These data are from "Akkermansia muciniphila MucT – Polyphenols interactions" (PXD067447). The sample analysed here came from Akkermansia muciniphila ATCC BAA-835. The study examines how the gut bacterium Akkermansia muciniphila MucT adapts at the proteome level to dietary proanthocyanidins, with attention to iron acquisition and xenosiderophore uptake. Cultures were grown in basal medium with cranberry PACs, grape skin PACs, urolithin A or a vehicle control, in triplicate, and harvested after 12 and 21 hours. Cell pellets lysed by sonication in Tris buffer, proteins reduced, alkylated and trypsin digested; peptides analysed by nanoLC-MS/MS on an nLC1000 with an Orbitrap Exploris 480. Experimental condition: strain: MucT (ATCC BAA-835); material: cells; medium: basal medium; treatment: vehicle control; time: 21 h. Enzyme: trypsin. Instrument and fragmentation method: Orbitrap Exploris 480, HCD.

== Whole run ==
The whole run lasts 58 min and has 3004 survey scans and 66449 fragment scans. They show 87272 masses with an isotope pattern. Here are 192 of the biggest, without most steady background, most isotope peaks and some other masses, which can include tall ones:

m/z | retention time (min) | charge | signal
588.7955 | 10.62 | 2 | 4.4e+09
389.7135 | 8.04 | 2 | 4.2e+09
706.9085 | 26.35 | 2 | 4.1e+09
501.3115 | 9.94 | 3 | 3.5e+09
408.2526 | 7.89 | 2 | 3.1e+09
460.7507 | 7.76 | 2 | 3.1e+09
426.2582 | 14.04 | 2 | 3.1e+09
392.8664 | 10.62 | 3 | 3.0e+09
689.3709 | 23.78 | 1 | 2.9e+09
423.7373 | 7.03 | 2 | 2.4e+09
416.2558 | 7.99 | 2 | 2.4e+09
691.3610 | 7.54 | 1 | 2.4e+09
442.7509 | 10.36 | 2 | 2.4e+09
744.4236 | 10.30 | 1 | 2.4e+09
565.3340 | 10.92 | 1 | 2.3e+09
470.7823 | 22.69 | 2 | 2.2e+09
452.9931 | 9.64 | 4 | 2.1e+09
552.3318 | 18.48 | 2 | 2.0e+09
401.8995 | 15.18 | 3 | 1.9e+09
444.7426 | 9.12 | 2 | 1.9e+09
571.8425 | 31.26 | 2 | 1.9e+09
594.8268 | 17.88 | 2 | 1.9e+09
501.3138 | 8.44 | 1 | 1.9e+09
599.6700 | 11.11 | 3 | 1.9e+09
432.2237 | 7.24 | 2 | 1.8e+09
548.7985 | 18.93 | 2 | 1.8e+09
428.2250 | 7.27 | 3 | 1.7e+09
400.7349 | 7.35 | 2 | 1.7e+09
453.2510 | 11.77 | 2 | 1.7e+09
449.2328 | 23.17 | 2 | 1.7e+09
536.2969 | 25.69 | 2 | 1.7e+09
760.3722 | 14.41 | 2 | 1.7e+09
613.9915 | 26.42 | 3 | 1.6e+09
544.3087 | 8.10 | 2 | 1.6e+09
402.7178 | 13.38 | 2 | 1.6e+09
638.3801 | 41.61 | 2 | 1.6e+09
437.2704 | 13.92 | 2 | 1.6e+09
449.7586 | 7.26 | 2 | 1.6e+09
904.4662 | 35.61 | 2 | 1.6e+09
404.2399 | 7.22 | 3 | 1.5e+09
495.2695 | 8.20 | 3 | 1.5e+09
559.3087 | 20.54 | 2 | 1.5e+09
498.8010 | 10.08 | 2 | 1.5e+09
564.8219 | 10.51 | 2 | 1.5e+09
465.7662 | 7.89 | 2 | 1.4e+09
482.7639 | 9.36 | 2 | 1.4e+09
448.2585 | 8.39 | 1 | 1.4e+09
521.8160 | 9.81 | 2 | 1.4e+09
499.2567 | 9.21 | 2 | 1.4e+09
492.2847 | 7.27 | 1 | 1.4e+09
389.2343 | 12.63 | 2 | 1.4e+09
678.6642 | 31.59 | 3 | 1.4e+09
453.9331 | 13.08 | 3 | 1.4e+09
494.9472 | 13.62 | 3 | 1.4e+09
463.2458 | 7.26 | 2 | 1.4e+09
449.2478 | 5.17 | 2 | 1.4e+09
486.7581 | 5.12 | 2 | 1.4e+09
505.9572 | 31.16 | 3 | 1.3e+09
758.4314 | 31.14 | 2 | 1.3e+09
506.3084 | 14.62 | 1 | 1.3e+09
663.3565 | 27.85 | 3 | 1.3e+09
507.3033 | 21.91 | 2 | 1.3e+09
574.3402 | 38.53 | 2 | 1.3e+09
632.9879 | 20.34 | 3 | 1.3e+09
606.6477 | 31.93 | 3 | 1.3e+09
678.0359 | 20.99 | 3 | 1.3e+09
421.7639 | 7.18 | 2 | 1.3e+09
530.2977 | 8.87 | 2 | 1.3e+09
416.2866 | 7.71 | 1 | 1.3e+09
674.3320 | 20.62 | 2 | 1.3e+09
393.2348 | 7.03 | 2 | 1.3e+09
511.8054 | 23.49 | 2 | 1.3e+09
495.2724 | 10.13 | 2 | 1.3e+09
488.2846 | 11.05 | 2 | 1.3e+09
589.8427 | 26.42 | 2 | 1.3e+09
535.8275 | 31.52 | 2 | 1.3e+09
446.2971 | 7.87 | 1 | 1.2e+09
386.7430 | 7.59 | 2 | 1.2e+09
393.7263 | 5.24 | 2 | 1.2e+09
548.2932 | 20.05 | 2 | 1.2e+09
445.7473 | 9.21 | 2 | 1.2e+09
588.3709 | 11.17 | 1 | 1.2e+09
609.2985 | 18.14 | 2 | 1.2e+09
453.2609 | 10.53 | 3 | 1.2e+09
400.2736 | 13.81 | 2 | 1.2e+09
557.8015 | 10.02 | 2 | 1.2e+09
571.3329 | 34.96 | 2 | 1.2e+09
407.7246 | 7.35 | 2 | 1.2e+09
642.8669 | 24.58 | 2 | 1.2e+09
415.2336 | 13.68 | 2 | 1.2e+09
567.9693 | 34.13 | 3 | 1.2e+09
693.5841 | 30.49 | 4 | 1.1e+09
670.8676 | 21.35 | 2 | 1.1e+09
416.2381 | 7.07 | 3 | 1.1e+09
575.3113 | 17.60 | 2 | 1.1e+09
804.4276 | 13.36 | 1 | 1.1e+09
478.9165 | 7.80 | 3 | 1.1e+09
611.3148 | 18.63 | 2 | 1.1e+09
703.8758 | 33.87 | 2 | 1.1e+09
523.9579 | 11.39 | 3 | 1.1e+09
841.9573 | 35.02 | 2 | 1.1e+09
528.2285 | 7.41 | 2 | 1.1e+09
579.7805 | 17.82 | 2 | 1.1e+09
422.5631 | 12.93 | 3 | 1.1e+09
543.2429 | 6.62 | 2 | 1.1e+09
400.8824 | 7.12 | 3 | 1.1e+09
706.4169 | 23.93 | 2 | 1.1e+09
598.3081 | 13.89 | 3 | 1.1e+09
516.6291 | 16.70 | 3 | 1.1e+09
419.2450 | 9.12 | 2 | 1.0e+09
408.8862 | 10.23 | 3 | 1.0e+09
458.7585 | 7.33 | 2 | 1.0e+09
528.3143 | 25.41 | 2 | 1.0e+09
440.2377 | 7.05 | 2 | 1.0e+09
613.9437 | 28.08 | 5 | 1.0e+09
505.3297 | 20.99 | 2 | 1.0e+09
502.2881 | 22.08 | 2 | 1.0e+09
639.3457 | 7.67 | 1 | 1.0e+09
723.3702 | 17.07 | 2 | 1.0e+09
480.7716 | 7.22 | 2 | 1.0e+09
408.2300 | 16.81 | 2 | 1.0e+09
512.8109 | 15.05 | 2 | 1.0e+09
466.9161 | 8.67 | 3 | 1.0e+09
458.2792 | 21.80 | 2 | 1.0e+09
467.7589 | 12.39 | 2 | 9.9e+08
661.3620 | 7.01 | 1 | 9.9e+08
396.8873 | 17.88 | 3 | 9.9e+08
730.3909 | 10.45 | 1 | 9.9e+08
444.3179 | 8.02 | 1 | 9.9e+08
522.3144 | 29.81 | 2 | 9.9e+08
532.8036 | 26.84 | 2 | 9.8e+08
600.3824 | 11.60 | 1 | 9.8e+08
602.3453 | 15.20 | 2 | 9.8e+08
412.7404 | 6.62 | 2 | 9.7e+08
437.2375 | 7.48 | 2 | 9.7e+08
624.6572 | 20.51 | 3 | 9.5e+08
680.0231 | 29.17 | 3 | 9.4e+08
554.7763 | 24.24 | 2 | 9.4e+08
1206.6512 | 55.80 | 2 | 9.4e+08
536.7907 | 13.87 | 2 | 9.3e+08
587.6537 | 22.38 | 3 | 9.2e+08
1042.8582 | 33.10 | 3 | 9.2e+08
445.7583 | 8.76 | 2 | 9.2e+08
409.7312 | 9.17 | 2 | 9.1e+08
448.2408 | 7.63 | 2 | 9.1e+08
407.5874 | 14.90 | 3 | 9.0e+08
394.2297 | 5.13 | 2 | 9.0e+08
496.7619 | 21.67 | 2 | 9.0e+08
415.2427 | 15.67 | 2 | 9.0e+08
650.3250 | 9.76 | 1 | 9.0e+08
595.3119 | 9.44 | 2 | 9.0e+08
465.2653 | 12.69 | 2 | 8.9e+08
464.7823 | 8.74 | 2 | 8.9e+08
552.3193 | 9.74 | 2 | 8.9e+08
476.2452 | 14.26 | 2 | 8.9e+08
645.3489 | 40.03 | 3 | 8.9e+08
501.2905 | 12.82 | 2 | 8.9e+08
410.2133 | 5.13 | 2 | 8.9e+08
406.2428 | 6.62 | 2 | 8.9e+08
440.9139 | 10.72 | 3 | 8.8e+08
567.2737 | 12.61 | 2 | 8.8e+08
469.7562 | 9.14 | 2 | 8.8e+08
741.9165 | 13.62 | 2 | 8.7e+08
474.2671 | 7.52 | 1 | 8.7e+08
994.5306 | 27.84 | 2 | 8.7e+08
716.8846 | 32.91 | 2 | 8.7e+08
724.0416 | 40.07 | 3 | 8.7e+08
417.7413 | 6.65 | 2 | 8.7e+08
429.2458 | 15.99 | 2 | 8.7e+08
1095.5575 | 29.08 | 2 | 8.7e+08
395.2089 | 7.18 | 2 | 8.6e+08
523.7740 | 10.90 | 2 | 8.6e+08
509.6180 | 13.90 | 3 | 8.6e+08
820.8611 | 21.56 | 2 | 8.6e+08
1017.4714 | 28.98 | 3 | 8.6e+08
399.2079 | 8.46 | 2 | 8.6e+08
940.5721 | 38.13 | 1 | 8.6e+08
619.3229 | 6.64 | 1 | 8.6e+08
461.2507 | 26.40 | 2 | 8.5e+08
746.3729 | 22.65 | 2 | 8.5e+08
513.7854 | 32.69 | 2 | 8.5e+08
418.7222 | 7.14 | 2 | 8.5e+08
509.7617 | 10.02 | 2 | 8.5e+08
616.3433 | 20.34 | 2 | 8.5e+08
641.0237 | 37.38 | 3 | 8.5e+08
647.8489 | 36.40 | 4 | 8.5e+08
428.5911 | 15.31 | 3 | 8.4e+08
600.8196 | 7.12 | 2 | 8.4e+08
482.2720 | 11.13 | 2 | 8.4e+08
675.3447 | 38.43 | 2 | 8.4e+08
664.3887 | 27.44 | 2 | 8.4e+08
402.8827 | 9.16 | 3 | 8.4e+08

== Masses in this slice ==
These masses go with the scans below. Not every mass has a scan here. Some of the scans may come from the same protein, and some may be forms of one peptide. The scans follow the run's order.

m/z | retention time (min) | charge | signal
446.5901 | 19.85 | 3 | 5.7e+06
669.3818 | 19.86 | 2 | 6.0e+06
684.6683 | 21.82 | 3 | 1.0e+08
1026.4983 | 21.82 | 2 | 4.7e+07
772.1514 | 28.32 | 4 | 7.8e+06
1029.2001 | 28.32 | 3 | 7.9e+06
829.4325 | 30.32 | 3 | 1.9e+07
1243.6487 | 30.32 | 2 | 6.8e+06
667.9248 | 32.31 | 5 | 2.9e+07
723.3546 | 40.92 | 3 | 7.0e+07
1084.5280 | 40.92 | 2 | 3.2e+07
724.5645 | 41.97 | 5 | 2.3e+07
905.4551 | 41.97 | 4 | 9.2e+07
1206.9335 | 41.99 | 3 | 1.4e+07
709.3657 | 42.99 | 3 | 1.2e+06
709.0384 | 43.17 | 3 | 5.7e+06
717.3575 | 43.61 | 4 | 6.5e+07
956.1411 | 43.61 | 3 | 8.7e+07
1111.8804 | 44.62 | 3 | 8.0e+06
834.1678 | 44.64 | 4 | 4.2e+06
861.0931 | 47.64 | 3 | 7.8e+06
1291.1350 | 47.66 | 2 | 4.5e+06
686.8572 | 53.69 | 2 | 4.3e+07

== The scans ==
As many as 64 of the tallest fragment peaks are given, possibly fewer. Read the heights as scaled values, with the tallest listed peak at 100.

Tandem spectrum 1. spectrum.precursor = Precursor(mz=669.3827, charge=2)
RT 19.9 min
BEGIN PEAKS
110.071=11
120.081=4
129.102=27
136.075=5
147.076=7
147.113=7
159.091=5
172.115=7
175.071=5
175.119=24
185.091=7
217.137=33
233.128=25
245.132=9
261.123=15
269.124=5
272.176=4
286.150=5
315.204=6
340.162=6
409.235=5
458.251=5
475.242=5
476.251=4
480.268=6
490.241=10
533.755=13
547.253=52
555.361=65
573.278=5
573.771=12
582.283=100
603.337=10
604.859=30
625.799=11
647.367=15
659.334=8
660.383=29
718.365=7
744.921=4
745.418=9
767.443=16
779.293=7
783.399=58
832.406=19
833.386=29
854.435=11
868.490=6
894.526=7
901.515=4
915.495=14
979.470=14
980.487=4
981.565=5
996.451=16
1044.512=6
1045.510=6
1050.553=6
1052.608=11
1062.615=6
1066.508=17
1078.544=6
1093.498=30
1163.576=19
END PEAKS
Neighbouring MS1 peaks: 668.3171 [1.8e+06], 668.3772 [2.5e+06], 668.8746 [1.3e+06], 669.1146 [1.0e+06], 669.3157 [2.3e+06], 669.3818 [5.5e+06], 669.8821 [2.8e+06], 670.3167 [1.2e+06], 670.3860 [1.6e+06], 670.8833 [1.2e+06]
Assignments: 555.361 = y(5)+ | 783.399 = b(7)+ | 604.859 = y(11)++ | 175.119 = y(1)+ | 767.443 = y(7)+ | 1052.608 = y(10)+ | 854.435 = b(8)+ | 868.490 = y(8)+ | 1050.553 = b(10)+ | 340.162 = b(3)-NH3+ | 269.124 = b(2)-NH3+ | 286.150 = b(2)+ | 981.565 = y(9)+ | 476.251 = b(9)++
Peptide matches:
* ERALTPDAPVLR: 99%
Source protein: Pyruvate flavodoxin/ferredoxin oxidoreductase domain protein (Amuc_0799, B2UQ98)

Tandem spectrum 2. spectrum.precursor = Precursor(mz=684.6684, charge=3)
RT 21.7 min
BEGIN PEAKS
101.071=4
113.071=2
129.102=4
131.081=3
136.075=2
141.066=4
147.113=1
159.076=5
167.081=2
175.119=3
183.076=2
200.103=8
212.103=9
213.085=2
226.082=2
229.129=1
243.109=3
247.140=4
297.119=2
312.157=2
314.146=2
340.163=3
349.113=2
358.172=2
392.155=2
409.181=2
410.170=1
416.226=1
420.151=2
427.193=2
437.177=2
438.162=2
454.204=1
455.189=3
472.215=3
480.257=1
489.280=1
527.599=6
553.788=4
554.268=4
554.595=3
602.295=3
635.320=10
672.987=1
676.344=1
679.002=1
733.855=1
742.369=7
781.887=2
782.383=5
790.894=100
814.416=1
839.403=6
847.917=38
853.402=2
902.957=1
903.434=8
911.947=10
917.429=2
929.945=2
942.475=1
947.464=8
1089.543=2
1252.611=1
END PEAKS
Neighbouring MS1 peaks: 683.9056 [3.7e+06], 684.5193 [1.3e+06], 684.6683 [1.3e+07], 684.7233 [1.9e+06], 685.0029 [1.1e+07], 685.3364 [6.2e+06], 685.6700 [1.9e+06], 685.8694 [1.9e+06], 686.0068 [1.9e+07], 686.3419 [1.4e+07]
Assignments: 790.894 = y(13)++ | 847.917 = y(14)++ | 911.947 = y(15)++ | 635.320 = y(10)++ | 212.103 = b(3)-H2O+ | 947.464 = y(16)++ | 200.103 = int. AQ | 903.434 = y(15)-NH3++ | 742.369 = y(12)++ | 839.403 = y(14)-NH3++ | 159.076 = b(2)+ | 782.383 = y(13)-NH3++ | 141.066 = b(2)-H2O+ | 553.788 = y(9)++ | 101.071 = imm(Q) | 131.081 = a(2)+ | 175.119 = y(1)+ | 472.215 = b(5)+ | 340.163 = b(4)-H2O+ | 455.189 = b(5)-NH3+ | 243.109 = int. QN | 358.172 = b(4)+ | 314.146 = int. AQN | 213.085 = int. PD | 1089.543 = y(9)-NH3+ | 136.075 = imm(Y) | 312.157 = int. PDV | 781.887 = y(13)-H2O++ | 454.204 = b(5)-H2O+ | 1252.611 = y(10)-NH3+ | 814.416 = y(7)-NH3+ | 489.280 = y(4)+ | 416.226 = y(7)++ | 942.475 = y(8)-NH3+ | 676.344 = y(11)-NH3++ | 733.855 = y(12)-NH3++ | 480.257 = y(8)++
Peptide matches:
* GTAQNPDVYFQGRETVNR: 99%
Source protein: Pyruvate flavodoxin/ferredoxin oxidoreductase domain protein (Amuc_0799, B2UQ98)

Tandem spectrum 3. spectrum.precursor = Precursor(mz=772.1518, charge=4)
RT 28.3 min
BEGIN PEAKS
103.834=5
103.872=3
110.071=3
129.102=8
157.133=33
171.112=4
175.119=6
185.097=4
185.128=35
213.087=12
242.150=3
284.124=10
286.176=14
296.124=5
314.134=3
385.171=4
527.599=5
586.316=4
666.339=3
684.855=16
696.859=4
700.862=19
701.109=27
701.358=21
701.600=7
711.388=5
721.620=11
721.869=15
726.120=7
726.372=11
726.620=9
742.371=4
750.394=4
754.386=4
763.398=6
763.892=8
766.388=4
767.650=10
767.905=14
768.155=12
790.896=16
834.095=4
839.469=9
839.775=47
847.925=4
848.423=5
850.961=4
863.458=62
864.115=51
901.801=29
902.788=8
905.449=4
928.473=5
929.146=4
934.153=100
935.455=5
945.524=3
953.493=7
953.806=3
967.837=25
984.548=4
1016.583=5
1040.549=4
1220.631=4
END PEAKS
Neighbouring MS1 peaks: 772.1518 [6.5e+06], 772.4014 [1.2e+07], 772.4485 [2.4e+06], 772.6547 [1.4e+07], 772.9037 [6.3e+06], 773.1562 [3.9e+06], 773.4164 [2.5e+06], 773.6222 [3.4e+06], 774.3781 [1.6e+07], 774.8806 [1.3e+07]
Against scan 2, the neutral mass is about 1033.59 Da heavier. Recurring here: scan 2's y(1)+, y(12)++, y(13)++ and y(14)++.
Assignments: 934.153 = y(25)+++ | 863.458 = y(23)+++ | 839.775 = y(22)+++ | 185.128 = b(2)+ | 157.133 = a(2)+ | 901.801 = y(24)+++ | 701.109 = y(25)++++ iso1 | 967.837 = y(26)+++ | 701.358 = y(25)++++ iso2 | 700.862 = y(25)++++ | 790.896 = y(13)++ | 684.855 = y(11)++ | 767.905 = precursor-NH3++++ | 286.176 = b(3)+ | 768.155 = precursor-NH3++++ iso1 | 213.087 = int. PD | 726.372 = y(26)++++ iso1 | 284.124 = int. PDA | 767.650 = precursor-H2O++++ | 726.620 = y(26)++++ iso2 | 726.120 = y(26)++++ | 175.119 = y(1)+ | 1016.583 = b(10)-H2O+ | 848.423 = y(14)++ iso1 | 527.599 = y(13)+++ | 296.124 = int. TPD-H2O | 847.925 = y(14)++ | 742.371 = y(12)++ | 385.171 = int. TPDA | 314.134 = int. TPD | 666.339 = b(7)+
Peptide matches:
* ALTPDAPVLRGTAQNPDVYFQGRETVNR: 90%
Source protein: Pyruvate flavodoxin/ferredoxin oxidoreductase domain protein (Amuc_0799, B2UQ98)

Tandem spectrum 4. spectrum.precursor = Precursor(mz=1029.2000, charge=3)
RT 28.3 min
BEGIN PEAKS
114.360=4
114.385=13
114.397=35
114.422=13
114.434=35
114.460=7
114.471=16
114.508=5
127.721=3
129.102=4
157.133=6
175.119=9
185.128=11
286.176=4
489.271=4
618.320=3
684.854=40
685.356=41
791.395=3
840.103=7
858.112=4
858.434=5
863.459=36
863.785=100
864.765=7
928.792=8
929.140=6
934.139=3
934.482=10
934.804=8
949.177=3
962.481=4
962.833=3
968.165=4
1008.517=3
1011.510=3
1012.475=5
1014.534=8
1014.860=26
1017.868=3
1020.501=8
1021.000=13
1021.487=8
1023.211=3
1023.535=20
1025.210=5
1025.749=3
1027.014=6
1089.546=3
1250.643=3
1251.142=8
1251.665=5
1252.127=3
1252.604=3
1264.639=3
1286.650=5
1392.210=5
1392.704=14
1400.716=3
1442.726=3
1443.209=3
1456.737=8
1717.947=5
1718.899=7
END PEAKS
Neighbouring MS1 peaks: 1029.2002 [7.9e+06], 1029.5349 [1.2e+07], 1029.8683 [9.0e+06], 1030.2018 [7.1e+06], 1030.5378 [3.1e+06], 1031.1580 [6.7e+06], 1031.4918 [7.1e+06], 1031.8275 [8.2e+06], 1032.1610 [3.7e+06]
Same neutral mass as scan 3, in a different charge state and at about the same time. Shared peaks include scan 3's b(2)+, b(3)+, y(1)+, y(11)++ and y(25)+++.
Assignments: 685.356 = y(11)++ iso1 | 684.854 = y(11)++ | 185.128 = b(2)+ | 175.119 = y(1)+ | 1251.142 = y(22)-NH3++ iso1 | 157.133 = a(2)+ | 286.176 = b(3)+ | 1089.546 = y(9)-NH3+ | 1250.643 = y(22)-NH3++ | 1400.716 = y(25)++ | 1252.604 = y(10)-NH3+ | 1442.726 = y(26)-NH3++ | 618.320 = y(5)+ | 934.139 = y(25)+++
Peptide matches:
* ALTPDAPVLRGTAQNPDVYFQGRETVNR: 60%
Source protein: Pyruvate flavodoxin/ferredoxin oxidoreductase domain protein (Amuc_0799, B2UQ98), if the peptide is right

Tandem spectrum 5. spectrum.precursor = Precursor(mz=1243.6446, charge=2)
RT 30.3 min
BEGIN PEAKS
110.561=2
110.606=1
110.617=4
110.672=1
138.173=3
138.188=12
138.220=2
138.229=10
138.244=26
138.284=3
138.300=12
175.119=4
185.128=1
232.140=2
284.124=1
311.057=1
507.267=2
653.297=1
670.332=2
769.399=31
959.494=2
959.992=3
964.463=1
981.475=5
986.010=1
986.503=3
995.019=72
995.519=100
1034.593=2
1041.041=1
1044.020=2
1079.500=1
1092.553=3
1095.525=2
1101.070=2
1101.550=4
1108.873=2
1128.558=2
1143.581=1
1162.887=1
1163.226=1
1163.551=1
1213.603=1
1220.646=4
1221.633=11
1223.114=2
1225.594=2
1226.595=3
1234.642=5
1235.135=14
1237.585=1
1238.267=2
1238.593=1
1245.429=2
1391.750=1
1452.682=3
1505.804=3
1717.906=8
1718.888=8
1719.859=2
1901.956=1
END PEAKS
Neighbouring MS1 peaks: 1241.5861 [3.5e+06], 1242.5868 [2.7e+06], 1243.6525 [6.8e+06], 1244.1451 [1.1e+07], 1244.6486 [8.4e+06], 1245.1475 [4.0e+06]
Assignments: 995.519 = y(18)++ iso1 | 995.019 = y(18)++ | 769.399 = y(6)+ | 1235.135 = precursor-NH3++ | 1717.906 = b(17)+ | 1234.642 = precursor-H2O++ | 981.475 = y(8)+ | 175.119 = y(1)+ | 959.992 = y(17)++ iso1 | 1092.553 = y(20)-NH3++ | 1452.682 = y(13)+ | 986.503 = y(18)-NH3++ | 1505.804 = b(15)+ | 959.494 = y(17)++ | 670.332 = y(5)+ | 1044.020 = y(19)-NH3++ | 1034.593 = b(10)+ | 232.140 = y(2)+ | 507.267 = y(4)+ | 1101.070 = y(20)++ | 1095.525 = y(9)+ | 986.010 = y(18)-H2O++ | 284.124 = int. PDA | 653.297 = y(5)-NH3+ | 185.128 = b(2)+ | 964.463 = y(8)-NH3+ | 1391.750 = b(14)+
Peptide matches:
* ALTPDAPVLRGTAQNPDVYFQGR: 99%
Source protein: Pyruvate flavodoxin/ferredoxin oxidoreductase domain protein (Amuc_0799, B2UQ98)

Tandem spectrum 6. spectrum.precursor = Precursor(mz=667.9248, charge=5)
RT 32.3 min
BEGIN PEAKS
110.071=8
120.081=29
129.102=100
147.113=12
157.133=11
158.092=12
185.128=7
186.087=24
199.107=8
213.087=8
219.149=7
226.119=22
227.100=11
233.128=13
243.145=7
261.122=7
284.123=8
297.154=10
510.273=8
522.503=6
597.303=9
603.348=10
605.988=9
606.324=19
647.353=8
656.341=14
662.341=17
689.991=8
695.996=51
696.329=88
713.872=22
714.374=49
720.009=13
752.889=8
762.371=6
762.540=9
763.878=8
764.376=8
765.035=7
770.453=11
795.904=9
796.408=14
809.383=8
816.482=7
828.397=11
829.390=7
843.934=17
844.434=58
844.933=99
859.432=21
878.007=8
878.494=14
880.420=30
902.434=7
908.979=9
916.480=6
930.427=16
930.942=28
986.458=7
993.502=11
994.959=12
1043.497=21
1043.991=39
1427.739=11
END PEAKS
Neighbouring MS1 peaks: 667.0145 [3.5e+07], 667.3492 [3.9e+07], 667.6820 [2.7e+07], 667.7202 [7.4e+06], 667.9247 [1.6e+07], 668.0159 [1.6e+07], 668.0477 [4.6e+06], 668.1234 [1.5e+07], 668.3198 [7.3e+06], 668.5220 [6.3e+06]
Assignments: 129.102 = y(1)-H2O+ | 880.420 = b(8)+ | 120.081 = imm(F) | 859.432 = y(7)+ | 147.113 = y(1)+ | 993.502 = b(9)+ | 597.303 = b(5)+ | 199.107 = b(2)-NH3+ | 809.383 = b(7)+ | 647.353 = y(5)+ | 110.071 = imm(H) | 510.273 = b(4)+ | 762.371 = y(6)+
Peptide matches:
* SKFFSPDALSGAPEGFECLDAK[+42.0106]HPDWKGEK: 75%
* SK[+42.0106]FFSPDALSGAPEGFECLDAKHPDWKGEK: 10%
The site of the modification is ambiguous.
Source protein: a variant or close relative of Pyruvate flavodoxin/ferredoxin oxidoreductase domain protein (Amuc_0799, B2UQ98)

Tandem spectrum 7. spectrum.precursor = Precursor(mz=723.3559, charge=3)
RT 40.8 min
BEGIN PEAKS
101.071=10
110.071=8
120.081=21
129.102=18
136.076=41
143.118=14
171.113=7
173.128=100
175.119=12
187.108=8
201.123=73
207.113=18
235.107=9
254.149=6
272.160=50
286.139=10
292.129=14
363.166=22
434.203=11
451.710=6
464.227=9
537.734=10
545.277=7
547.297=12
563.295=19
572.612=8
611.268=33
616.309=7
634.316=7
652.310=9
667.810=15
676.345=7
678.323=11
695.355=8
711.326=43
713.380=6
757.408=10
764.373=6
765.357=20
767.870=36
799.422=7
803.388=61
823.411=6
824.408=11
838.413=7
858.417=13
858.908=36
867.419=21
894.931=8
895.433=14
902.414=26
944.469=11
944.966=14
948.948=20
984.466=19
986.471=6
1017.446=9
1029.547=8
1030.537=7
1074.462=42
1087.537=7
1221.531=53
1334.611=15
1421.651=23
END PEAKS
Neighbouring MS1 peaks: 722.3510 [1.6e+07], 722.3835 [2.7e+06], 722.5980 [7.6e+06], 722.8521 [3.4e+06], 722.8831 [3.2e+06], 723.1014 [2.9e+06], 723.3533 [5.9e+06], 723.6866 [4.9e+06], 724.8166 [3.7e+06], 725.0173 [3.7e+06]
Assignments: 173.128 = a(2)+ | 201.123 = b(2)+ | 1221.531 = y(11)+ | 272.160 = b(3)+ | 711.326 = y(13)++ | 1074.462 = y(10)+ | 136.076 = imm(Y) | 767.870 = y(14)++ | 858.908 = y(16)-NH3++ | 611.268 = y(11)++ | 902.414 = y(8)+ | 1421.651 = y(13)+ | 363.166 = int. AYQ | 120.081 = imm(F) | 867.419 = y(16)++ | 765.357 = y(7)+ | 948.948 = y(17)++ | 984.466 = y(18)++ | 563.295 = y(5)+ | 207.113 = int. AY-CO | 667.810 = y(12)++ | 1334.611 = y(12)+ | 292.129 = int. YQ | 858.417 = y(16)-H2O++ | 175.119 = y(1)+ | 434.203 = int. AYQA | 678.323 = y(6)+ | 537.734 = y(10)++ | 101.071 = imm(Q) | 1017.446 = y(9)+ | 235.107 = int. AY | 464.227 = y(4)+ | 110.071 = imm(H) | 616.309 = b(6)-H2O+ | 634.316 = b(6)+ | 545.277 = b(5)-H2O+ | 451.710 = y(8)++ | 254.149 = b(3)-H2O+
Peptide matches:
* SLAYQALSIFGDHSDVMSAR: 99%
Source protein: Pyruvate flavodoxin/ferredoxin oxidoreductase domain protein (Amuc_0799, B2UQ98)

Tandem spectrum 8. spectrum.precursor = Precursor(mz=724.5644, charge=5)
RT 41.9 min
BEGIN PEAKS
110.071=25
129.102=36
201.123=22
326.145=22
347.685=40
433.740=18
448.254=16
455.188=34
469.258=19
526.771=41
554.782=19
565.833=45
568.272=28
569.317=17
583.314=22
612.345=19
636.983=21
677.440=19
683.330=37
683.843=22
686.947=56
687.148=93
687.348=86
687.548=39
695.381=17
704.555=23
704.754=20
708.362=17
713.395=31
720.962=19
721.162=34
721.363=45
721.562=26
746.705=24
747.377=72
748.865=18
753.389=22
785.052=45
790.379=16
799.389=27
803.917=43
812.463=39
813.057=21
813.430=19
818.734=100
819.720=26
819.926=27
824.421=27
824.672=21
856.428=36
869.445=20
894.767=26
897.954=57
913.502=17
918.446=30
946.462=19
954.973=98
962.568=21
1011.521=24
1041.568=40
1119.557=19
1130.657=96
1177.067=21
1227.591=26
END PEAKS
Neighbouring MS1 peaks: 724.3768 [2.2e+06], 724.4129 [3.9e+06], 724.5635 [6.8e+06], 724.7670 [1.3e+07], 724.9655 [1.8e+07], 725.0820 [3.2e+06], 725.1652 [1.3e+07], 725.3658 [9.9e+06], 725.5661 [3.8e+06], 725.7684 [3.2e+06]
Assignments: 818.734 = y(20)+++ | 954.973 = y(15)++ | 687.148 = y(29)^5 iso1 | 687.348 = y(29)^5 iso2 | 747.377 = y(11)++ | 897.954 = y(14)++ | 686.947 = y(29)^5 | 721.363 = precursor-NH3^5 iso1 | 785.052 = y(19)+++ | 803.917 = y(12)++ | 526.771 = b(10)++ | 347.685 = y(5)++ | 687.548 = y(29)^5 iso3 | 683.330 = y(10)++ | 856.428 = y(21)+++ | 455.188 = b(4)+ | 721.162 = precursor-NH3^5 | 918.446 = y(23)+++ | 568.272 = b(5)+ | 799.389 = b(15)++ | 894.767 = y(22)+++ | 1227.591 = y(20)++ | 721.562 = precursor-NH3^5 iso2 | 110.071 = imm(H) | 746.705 = y(18)+++ | 1011.521 = y(16)++ | 753.389 = b(7)+ | 326.145 = b(3)+ | 583.314 = b(11)++ | 636.983 = y(15)+++ | 1177.067 = y(19)++ | 869.445 = y(13)++ | 720.962 = precursor-H2O^5 | 1119.557 = y(18)++ | 469.258 = b(9)++ | 946.462 = y(15)-NH3++ | 554.782 = y(8)++ | 748.865 = b(14)++ | 433.740 = b(8)++ | 708.362 = y(17)+++ | 790.379 = b(15)-H2O++
Peptide matches:
* TSHEIGKIADITDDTLNGMIKQEWLDSFRER: 99%
Source protein: Pyruvate flavodoxin/ferredoxin oxidoreductase domain protein (Amuc_0799, B2UQ98)

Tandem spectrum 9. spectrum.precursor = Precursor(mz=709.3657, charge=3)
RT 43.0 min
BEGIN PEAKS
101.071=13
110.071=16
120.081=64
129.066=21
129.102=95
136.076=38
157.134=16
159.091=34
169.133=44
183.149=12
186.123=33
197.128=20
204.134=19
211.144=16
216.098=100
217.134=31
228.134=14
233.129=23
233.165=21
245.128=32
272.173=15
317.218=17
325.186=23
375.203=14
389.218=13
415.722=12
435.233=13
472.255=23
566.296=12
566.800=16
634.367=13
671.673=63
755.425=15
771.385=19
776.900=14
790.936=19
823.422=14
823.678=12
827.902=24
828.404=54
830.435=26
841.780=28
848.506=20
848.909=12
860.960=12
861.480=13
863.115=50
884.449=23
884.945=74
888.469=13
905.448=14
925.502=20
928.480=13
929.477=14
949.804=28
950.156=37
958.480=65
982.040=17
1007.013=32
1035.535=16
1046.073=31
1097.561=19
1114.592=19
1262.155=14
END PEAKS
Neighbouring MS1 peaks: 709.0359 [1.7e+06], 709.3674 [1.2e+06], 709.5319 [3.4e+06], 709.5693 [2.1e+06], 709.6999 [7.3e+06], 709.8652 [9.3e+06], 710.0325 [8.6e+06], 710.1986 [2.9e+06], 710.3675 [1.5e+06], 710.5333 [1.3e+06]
Assignments: 129.102 = y(1)-H2O+ | 884.945 = y(15)++ | 958.480 = y(16)++ | 120.081 = imm(F) | 671.673 = y(17)+++ | 828.404 = y(14)++ | 186.123 = y(2)-H2O+ | 1007.013 = y(17)++ | 771.385 = y(7)+ | 204.134 = y(2)+ | 317.218 = y(3)+ | 110.071 = imm(H) | 566.800 = y(10)++ iso1 | 211.144 = b(2)+ | 905.448 = b(15)++ | 566.296 = y(10)++ | 183.149 = a(2)+
Peptide matches:
* IPFIN[+0.9840]FFDGFRTSHEIGK: 40%
Source protein: Pyruvate flavodoxin/ferredoxin oxidoreductase domain protein (Amuc_0799, B2UQ98), if the peptide is right

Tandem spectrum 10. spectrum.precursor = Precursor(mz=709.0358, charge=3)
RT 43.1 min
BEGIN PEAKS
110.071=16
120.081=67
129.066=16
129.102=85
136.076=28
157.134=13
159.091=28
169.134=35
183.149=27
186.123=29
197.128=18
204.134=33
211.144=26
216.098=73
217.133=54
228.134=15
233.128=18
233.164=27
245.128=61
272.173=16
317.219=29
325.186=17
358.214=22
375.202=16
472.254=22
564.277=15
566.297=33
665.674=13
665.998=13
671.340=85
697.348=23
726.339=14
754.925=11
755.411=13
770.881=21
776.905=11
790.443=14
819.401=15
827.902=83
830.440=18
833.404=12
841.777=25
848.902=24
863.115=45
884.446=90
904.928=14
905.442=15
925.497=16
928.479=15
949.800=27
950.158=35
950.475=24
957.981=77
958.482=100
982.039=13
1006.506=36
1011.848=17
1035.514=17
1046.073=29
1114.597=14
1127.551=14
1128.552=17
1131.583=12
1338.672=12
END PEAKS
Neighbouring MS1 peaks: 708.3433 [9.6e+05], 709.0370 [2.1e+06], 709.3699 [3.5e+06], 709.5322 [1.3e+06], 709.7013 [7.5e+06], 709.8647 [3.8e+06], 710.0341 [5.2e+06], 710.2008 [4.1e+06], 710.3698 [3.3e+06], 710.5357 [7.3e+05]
Assignments: 958.482 = y(16)++ iso1 | 884.446 = y(15)++ | 129.102 = y(1)-H2O+ | 671.340 = y(17)+++ | 827.902 = y(14)++ | 957.981 = y(16)++ | 120.081 = imm(F) | 1006.506 = y(17)++ | 566.297 = y(10)++ | 204.134 = y(2)+ | 317.219 = y(3)+ | 186.123 = y(2)-H2O+ | 183.149 = a(2)+ | 211.144 = b(2)+ | 697.348 = y(12)++ | 472.254 = int. PFIN | 358.214 = b(3)+ | 770.881 = y(13)++ | 110.071 = imm(H) | 375.202 = int. FIN | 1131.583 = y(10)+
Peptide matches:
* IPFINFFDGFRTSHEIGK: 99%
Source protein: Pyruvate flavodoxin/ferredoxin oxidoreductase domain protein (Amuc_0799, B2UQ98)

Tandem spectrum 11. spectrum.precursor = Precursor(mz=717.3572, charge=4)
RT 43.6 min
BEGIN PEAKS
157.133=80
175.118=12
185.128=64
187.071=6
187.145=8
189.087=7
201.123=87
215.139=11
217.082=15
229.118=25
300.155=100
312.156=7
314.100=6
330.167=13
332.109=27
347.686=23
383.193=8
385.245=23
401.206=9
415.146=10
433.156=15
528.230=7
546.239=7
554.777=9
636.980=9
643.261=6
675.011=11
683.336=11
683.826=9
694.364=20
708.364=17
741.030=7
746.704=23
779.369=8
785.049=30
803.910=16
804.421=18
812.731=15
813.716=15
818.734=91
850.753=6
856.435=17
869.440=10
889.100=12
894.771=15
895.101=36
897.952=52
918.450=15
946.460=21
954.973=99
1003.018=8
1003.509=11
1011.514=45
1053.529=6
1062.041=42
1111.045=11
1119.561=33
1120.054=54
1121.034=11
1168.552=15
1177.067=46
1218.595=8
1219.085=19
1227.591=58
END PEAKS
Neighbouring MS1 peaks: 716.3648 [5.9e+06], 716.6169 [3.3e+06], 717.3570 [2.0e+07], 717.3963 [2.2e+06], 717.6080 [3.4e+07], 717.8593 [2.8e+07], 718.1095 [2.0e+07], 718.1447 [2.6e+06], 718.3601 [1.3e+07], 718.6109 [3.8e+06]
Compared with scan 8, the neutral mass is about 752.39 Da lighter. Recurring here: that scan's y(18)+++, y(19)++, y(19)+++, y(20)++, y(20)+++, y(21)+++, y(22)+++ and y(23)+++.
Assignments: 300.155 = b(3)+ | 954.973 = y(15)++ | 818.734 = y(20)+++ | 201.123 = int. DI-CO | 157.133 = a(2)+ | 185.128 = b(2)+ | 1227.591 = y(20)++ | 1120.054 = y(18)++ iso1 | 897.952 = y(14)++ | 1177.067 = y(19)++ | 1011.514 = y(16)++ | 1062.041 = y(17)++ | 895.101 = y(22)+++ iso1 | 1119.561 = y(18)++ | 785.049 = y(19)+++ | 332.109 = int. TDD | 229.118 = int. DI | 746.704 = y(18)+++ | 347.686 = y(5)++ | 946.460 = y(15)-NH3++ | 694.364 = y(5)+ | 1219.085 = y(20)-NH3++ | 708.364 = y(17)+++ | 856.435 = y(21)+++ | 803.910 = y(12)++ | 918.450 = y(23)+++ | 433.156 = int. TDDT | 217.082 = int. TD | 1168.552 = y(19)-NH3++ | 894.771 = y(22)+++ | 330.167 = int. DIT | 175.118 = y(1)+ | 215.139 = int. IT | 1111.045 = y(18)-NH3++ | 683.336 = y(10)++ | 869.440 = y(13)++ | 554.777 = y(8)++ | 401.206 = int. ADIT | 636.980 = y(15)+++ | 1218.595 = y(20)-H2O++ | 187.145 = int. IT-CO | 189.087 = int. TD-CO | 312.156 = int. DIT-H2O | 1053.529 = y(17)-NH3++ | 314.100 = int. TDD-H2O | 187.071 = int. AD
Peptide matches:
* IADITDDTLNGMIKQEWLDSFRER: 99%
Source protein: Pyruvate flavodoxin/ferredoxin oxidoreductase domain protein (Amuc_0799, B2UQ98)

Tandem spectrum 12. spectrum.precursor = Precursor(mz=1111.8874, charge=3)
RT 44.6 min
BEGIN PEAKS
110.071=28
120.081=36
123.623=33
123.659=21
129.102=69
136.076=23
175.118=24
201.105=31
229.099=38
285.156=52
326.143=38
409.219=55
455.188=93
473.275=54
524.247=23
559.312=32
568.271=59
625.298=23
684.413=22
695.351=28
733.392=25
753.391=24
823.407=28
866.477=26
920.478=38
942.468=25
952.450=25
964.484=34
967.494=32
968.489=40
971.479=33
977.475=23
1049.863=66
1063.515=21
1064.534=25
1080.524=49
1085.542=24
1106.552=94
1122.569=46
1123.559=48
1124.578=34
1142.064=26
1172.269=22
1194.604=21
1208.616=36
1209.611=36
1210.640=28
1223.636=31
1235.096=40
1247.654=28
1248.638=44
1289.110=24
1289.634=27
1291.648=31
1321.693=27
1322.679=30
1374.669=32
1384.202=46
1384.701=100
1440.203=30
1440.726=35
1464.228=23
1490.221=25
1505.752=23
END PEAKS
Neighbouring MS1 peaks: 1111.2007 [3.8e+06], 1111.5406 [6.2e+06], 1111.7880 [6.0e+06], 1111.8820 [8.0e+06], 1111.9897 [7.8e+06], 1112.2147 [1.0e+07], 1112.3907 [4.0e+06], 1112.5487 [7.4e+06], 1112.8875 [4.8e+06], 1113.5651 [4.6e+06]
Compared with scan 8, this peptide measures about 285.15 Da lighter. Shared peaks include scan 8's b(3)+, b(4)+, b(5)+ and b(7)+.
Assignments: 455.188 = b(4)+ | 568.271 = b(5)+ | 409.219 = y(3)+ | 285.156 = int. LNG | 1080.524 = y(8)+ | 1248.638 = b(12)-H2O+ | 920.478 = b(9)-NH3+ | 326.143 = b(3)+ | 1208.616 = y(9)+ | 1209.611 = y(9)+ iso1 | 120.081 = imm(F) | 1374.669 = y(24)-H2O++ | 110.071 = imm(H) | 823.407 = y(6)+ | 1321.693 = y(10)+ | 866.477 = b(8)+ | 952.450 = y(7)+ | 175.118 = y(1)+ | 753.391 = b(7)+ | 524.247 = y(4)+ | 625.298 = b(6)+ | 1063.515 = b(20)++
Peptide matches:
* TSHEIGKIADITDDTLNGMIKQEWLDSFR: 99%
Source protein: Pyruvate flavodoxin/ferredoxin oxidoreductase domain protein (Amuc_0799, B2UQ98)

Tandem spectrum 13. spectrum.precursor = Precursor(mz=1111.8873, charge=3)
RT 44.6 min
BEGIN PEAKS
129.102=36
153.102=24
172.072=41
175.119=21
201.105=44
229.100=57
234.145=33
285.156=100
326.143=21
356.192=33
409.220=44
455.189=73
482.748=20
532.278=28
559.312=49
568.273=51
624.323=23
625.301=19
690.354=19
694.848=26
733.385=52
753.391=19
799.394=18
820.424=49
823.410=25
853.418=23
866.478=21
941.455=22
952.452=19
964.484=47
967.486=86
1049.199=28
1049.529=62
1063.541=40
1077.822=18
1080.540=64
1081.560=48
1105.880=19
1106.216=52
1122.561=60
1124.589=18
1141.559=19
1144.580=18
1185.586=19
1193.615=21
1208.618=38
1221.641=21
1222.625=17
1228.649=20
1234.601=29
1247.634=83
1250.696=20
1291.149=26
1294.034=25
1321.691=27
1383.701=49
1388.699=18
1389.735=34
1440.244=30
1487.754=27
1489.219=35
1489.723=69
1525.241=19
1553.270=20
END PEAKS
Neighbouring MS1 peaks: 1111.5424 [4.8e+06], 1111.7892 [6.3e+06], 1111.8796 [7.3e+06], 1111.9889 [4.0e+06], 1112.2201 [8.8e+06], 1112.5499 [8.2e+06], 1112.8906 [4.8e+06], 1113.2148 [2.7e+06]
Same precursor as scan 12 and at about the same time. The peaks in common include scan 12's b(7)+, b(8)+, y(1)+, y(3)+, y(6)+, y(7)+, y(9)+ and y(10)+.
Assignments: 285.156 = int. LNG | 1247.634 = b(23)-NH3++ | 455.189 = b(4)+ | 1049.529 = y(27)+++ iso1 | 1106.216 = precursor-NH3+++ | 568.273 = b(5)+ | 1383.701 = y(24)++ | 409.220 = y(3)+ | 1063.541 = b(20)++ | 1208.618 = y(9)+ | 1440.244 = y(25)++ | 1234.601 = y(21)++ | 1049.199 = y(27)+++ | 1321.691 = y(10)+ | 1291.149 = y(22)++ | 823.410 = y(6)+ | 941.455 = b(18)++ | 175.119 = y(1)+ | 326.143 = b(3)+ | 866.478 = b(8)+ | 1141.559 = y(19)++ | 625.301 = b(6)+ | 1105.880 = precursor-H2O+++ | 753.391 = b(7)+ | 952.452 = y(7)+ | 799.394 = b(15)++
Peptide matches:
* TSHEIGKIADITDDTLNGMIKQEWLDSFR: 99%
Source protein: Pyruvate flavodoxin/ferredoxin oxidoreductase domain protein (Amuc_0799, B2UQ98)

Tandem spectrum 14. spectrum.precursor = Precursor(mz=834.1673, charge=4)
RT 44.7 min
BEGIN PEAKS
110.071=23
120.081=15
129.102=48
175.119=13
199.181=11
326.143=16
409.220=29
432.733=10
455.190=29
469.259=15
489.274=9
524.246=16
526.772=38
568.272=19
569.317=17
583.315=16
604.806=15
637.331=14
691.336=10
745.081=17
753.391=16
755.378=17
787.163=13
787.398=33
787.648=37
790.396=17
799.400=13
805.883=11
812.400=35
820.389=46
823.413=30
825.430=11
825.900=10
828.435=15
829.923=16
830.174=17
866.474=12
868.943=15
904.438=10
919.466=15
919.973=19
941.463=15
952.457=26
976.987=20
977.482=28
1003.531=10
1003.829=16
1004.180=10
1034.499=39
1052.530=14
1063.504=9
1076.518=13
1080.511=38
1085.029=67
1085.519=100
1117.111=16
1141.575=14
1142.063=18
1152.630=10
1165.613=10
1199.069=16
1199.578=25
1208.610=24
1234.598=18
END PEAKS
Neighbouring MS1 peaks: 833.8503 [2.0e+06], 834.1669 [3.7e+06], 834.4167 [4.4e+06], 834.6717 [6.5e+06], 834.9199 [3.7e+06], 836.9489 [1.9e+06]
Same neutral mass as scan 13, in a different charge state and at about the same time. Recurring here: that scan's b(18)++, y(1)+, y(3)+, y(6)+, y(7)+, y(9)+, y(19)++ and y(21)++.
Assignments: 1085.029 = y(18)++ | 1034.499 = y(17)++ | 1080.511 = y(8)+ | 526.772 = b(10)++ | 812.400 = y(13)++ | 823.413 = y(6)+ | 455.190 = b(4)+ | 409.220 = y(3)+ | 977.482 = y(16)++ iso1 | 952.457 = y(7)+ | 1199.578 = y(20)++ iso1 | 1208.610 = y(9)+ | 110.071 = imm(H) | 976.987 = y(16)++ | 919.973 = y(15)++ iso1 | 568.272 = b(5)+ | 1234.598 = y(21)++ | 755.378 = y(12)++ | 790.396 = b(15)-H2O++ | 830.174 = precursor-NH3++++ iso1 | 753.391 = b(7)+ | 524.246 = y(4)+ | 829.923 = precursor-NH3++++ | 326.143 = b(3)+ | 1199.069 = y(20)++ | 583.315 = b(11)++ | 941.463 = b(18)++ | 868.943 = y(14)++ | 469.259 = b(9)++ | 604.806 = y(9)++ | 120.081 = imm(F) | 919.466 = y(15)++ | 1141.575 = y(19)++ | 1052.530 = b(10)+ | 637.331 = y(5)+ | 175.119 = y(1)+ | 799.400 = b(15)++ | 1076.518 = y(18)-NH3++ | 866.474 = b(8)+ | 1165.613 = b(11)+ | 904.438 = b(17)-NH3++
Peptide matches:
* TSHEIGKIADITDDTLNGMIKQEWLDSFR: 99%
Source protein: Pyruvate flavodoxin/ferredoxin oxidoreductase domain protein (Amuc_0799, B2UQ98)

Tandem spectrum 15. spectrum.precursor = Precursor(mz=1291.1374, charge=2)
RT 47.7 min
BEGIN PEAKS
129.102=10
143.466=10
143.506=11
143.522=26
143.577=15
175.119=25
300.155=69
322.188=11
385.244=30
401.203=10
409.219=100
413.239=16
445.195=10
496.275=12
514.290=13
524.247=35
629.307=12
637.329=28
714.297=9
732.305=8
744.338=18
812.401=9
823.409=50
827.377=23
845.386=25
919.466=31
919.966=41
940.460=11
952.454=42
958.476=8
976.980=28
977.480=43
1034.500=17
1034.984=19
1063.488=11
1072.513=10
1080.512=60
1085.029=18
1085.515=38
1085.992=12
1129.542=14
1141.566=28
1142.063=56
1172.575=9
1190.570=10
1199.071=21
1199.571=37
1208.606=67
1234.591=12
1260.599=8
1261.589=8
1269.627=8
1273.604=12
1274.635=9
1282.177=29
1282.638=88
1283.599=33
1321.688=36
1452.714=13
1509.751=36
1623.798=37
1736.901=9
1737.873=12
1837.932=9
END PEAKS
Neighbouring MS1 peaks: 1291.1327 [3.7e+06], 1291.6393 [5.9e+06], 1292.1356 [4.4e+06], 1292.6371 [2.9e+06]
Compared with scan 11, the neutral mass is about 285.14 Da lighter. Recurring here: that scan's b(3)+ and y(1)+. Moved by the same mass, divided by the ion's charge: scan 11's y(5)+ to 409.219 (y(3)+ here), y(15)++ to 812.401 (y(13)++ here), y(17)++ to 919.466 (y(15)++ here), y(18)++ to 976.980 (y(16)++ here), y(19)++ to 1034.500 (y(17)++ here).
Assignments: 409.219 = y(3)+ | 300.155 = b(3)+ | 1208.606 = y(9)+ | 1080.512 = y(8)+ | 1142.063 = y(19)++ iso1 | 823.409 = y(6)+ | 977.480 = y(16)++ iso1 | 952.454 = y(7)+ | 919.966 = y(15)++ iso1 | 1199.571 = y(20)++ iso1 | 1623.798 = y(13)+ | 1509.751 = y(12)+ | 1321.688 = y(10)+ | 524.247 = y(4)+ | 919.466 = y(15)++ | 385.244 = a(4)+ | 637.329 = y(5)+ | 1141.566 = y(19)++ | 976.980 = y(16)++ | 175.119 = y(1)+ | 845.386 = b(8)+ | 827.377 = b(8)-H2O+ | 1199.071 = y(20)++ | 1085.029 = y(18)++ | 744.338 = b(7)+ | 1034.500 = y(17)++ | 413.239 = b(4)+ | 1129.542 = b(11)+ | 514.290 = b(5)+ | 1452.714 = y(11)+ | 496.275 = b(5)-H2O+ | 629.307 = b(6)+ | 1234.591 = y(21)++ | 1063.488 = y(8)-NH3+ | 322.188 = y(2)+ | 940.460 = b(9)-H2O+ | 1190.570 = y(20)-NH3++ | 401.203 = int. ADIT | 1072.513 = b(10)+ | 445.195 = int. DITD | 1837.932 = y(15)+ | 812.401 = y(13)++ | 958.476 = b(9)+
Peptide matches:
* IADITDDTLNGMIKQEWLDSFR: 99%
Source protein: Pyruvate flavodoxin/ferredoxin oxidoreductase domain protein (Amuc_0799, B2UQ98)

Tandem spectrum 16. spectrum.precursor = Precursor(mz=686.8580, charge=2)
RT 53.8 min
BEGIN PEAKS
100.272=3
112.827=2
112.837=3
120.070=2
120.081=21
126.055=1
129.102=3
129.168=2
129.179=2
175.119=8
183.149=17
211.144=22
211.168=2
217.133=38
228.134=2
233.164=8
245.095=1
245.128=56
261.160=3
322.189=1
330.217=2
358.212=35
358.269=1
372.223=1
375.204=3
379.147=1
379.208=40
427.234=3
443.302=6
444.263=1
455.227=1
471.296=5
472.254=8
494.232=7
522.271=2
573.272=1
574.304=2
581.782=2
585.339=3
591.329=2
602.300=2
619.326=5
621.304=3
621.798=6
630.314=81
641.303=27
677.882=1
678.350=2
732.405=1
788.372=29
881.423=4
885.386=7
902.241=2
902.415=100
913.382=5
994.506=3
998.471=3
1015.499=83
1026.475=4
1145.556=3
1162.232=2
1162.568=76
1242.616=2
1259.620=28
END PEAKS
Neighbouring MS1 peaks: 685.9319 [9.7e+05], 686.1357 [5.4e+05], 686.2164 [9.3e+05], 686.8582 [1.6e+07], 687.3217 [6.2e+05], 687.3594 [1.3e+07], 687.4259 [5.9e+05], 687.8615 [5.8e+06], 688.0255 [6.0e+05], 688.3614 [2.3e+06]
Against scan 10, this peptide measures about 752.38 Da lighter. The peaks in common include that scan's b(2)+ and b(3)+. Moved by the same mass, divided by the ion's charge: scan 10's y(10)+ to 379.208 (y(3)+ here), y(16)++ to 581.782 (y(9)++ here), y(17)++ to 630.314 (y(10)++ here).
Assignments: 902.415 = y(7)+ | 1015.499 = y(8)+ | 630.314 = y(10)++ | 1162.568 = y(9)+ | 245.128 = int. PF | 379.208 = y(3)+ | 217.133 = int. PF-CO | 358.212 = b(3)+ | 788.372 = y(6)+ | 1259.620 = y(10)+ | 641.303 = y(5)+ | 211.144 = b(2)+ | 120.081 = imm(F) | 183.149 = a(2)+ | 472.254 = int. PFIN | 175.119 = y(1)+ | 233.164 = int. FI-CO | 885.386 = y(7)-NH3+ | 494.232 = y(4)+ | 621.798 = y(10)-NH3++ | 443.302 = a(4)+ | 619.326 = int. PFINF | 471.296 = b(4)+ | 998.471 = y(8)-NH3+ | 261.160 = int. FI | 375.204 = int. FIN | 994.506 = b(8)+ | 621.304 = y(10)-H2O++ | 585.339 = b(5)+ | 228.134 = int. IN | 522.271 = int. FINF | 330.217 = a(3)+ | 581.782 = y(9)++ | 573.272 = y(9)-NH3++ | 732.405 = b(6)+ | 322.189 = y(2)+
Peptide matches:
* IPFINFFDGFR: 99%
Source protein: Pyruvate flavodoxin/ferredoxin oxidoreductase domain protein (Amuc_0799, B2UQ98)

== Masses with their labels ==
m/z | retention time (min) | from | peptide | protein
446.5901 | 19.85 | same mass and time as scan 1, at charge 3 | ERALTPDAPVLR | Pyruvate flavodoxin/ferredoxin oxidoreductase domain protein (B2UQ98)
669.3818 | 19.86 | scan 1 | ERALTPDAPVLR | Pyruvate flavodoxin/ferredoxin oxidoreductase domain protein (B2UQ98)
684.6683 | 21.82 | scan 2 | GTAQNPDVYFQGRETVNR | Pyruvate flavodoxin/ferredoxin oxidoreductase domain protein (B2UQ98)
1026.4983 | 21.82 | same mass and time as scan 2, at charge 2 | GTAQNPDVYFQGRETVNR | Pyruvate flavodoxin/ferredoxin oxidoreductase domain protein (B2UQ98)
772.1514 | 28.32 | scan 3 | ALTPDAPVLRGTAQNPDVYFQGRETVNR | Pyruvate flavodoxin/ferredoxin oxidoreductase domain protein (B2UQ98)
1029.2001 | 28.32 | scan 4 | ALTPDAPVLRGTAQNPDVYFQGRETVNR (uncertain) | Pyruvate flavodoxin/ferredoxin oxidoreductase domain protein (B2UQ98), if the peptide is right
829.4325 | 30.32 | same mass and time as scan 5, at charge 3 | ALTPDAPVLRGTAQNPDVYFQGR | Pyruvate flavodoxin/ferredoxin oxidoreductase domain protein (B2UQ98)
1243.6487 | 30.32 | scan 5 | ALTPDAPVLRGTAQNPDVYFQGR | Pyruvate flavodoxin/ferredoxin oxidoreductase domain protein (B2UQ98)
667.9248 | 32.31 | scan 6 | SKFFSPDALSGAPEGFECLDAK[+42.0106]HPDWKGEK (site uncertain) | a variant or close relative of Pyruvate flavodoxin/ferredoxin oxidoreductase domain protein (B2UQ98)
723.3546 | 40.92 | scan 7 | SLAYQALSIFGDHSDVMSAR | Pyruvate flavodoxin/ferredoxin oxidoreductase domain protein (B2UQ98)
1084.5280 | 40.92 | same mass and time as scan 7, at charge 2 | SLAYQALSIFGDHSDVMSAR | Pyruvate flavodoxin/ferredoxin oxidoreductase domain protein (B2UQ98)
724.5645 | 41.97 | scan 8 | TSHEIGKIADITDDTLNGMIKQEWLDSFRER | Pyruvate flavodoxin/ferredoxin oxidoreductase domain protein (B2UQ98)
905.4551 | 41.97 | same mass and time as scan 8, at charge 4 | TSHEIGKIADITDDTLNGMIKQEWLDSFRER | Pyruvate flavodoxin/ferredoxin oxidoreductase domain protein (B2UQ98)
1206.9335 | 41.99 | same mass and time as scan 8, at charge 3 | TSHEIGKIADITDDTLNGMIKQEWLDSFRER | Pyruvate flavodoxin/ferredoxin oxidoreductase domain protein (B2UQ98)
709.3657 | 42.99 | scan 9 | IPFIN[+0.9840]FFDGFRTSHEIGK (only a guess) | Pyruvate flavodoxin/ferredoxin oxidoreductase domain protein (B2UQ98), if the peptide is right
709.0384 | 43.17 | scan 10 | IPFINFFDGFRTSHEIGK | Pyruvate flavodoxin/ferredoxin oxidoreductase domain protein (B2UQ98)
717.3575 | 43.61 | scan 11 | IADITDDTLNGMIKQEWLDSFRER | Pyruvate flavodoxin/ferredoxin oxidoreductase domain protein (B2UQ98)
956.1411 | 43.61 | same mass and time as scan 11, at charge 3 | IADITDDTLNGMIKQEWLDSFRER | Pyruvate flavodoxin/ferredoxin oxidoreductase domain protein (B2UQ98)
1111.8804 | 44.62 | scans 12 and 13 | TSHEIGKIADITDDTLNGMIKQEWLDSFR | Pyruvate flavodoxin/ferredoxin oxidoreductase domain protein (B2UQ98)
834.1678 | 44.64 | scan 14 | TSHEIGKIADITDDTLNGMIKQEWLDSFR | Pyruvate flavodoxin/ferredoxin oxidoreductase domain protein (B2UQ98)
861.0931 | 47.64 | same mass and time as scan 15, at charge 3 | IADITDDTLNGMIKQEWLDSFR | Pyruvate flavodoxin/ferredoxin oxidoreductase domain protein (B2UQ98)
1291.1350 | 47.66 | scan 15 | IADITDDTLNGMIKQEWLDSFR | Pyruvate flavodoxin/ferredoxin oxidoreductase domain protein (B2UQ98)
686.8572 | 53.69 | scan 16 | IPFINFFDGFR | Pyruvate flavodoxin/ferredoxin oxidoreductase domain protein (B2UQ98)

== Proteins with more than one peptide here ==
- Scans 1, 2, 3, 5, 6, 7, 8, 10, 11, 12, 13, 14, 15 and 16: 12 peptides of Pyruvate flavodoxin/ferredoxin oxidoreductase domain protein (Amuc_0799, B2UQ98) or of its close relatives. Scans 4 and 9 may belong here too.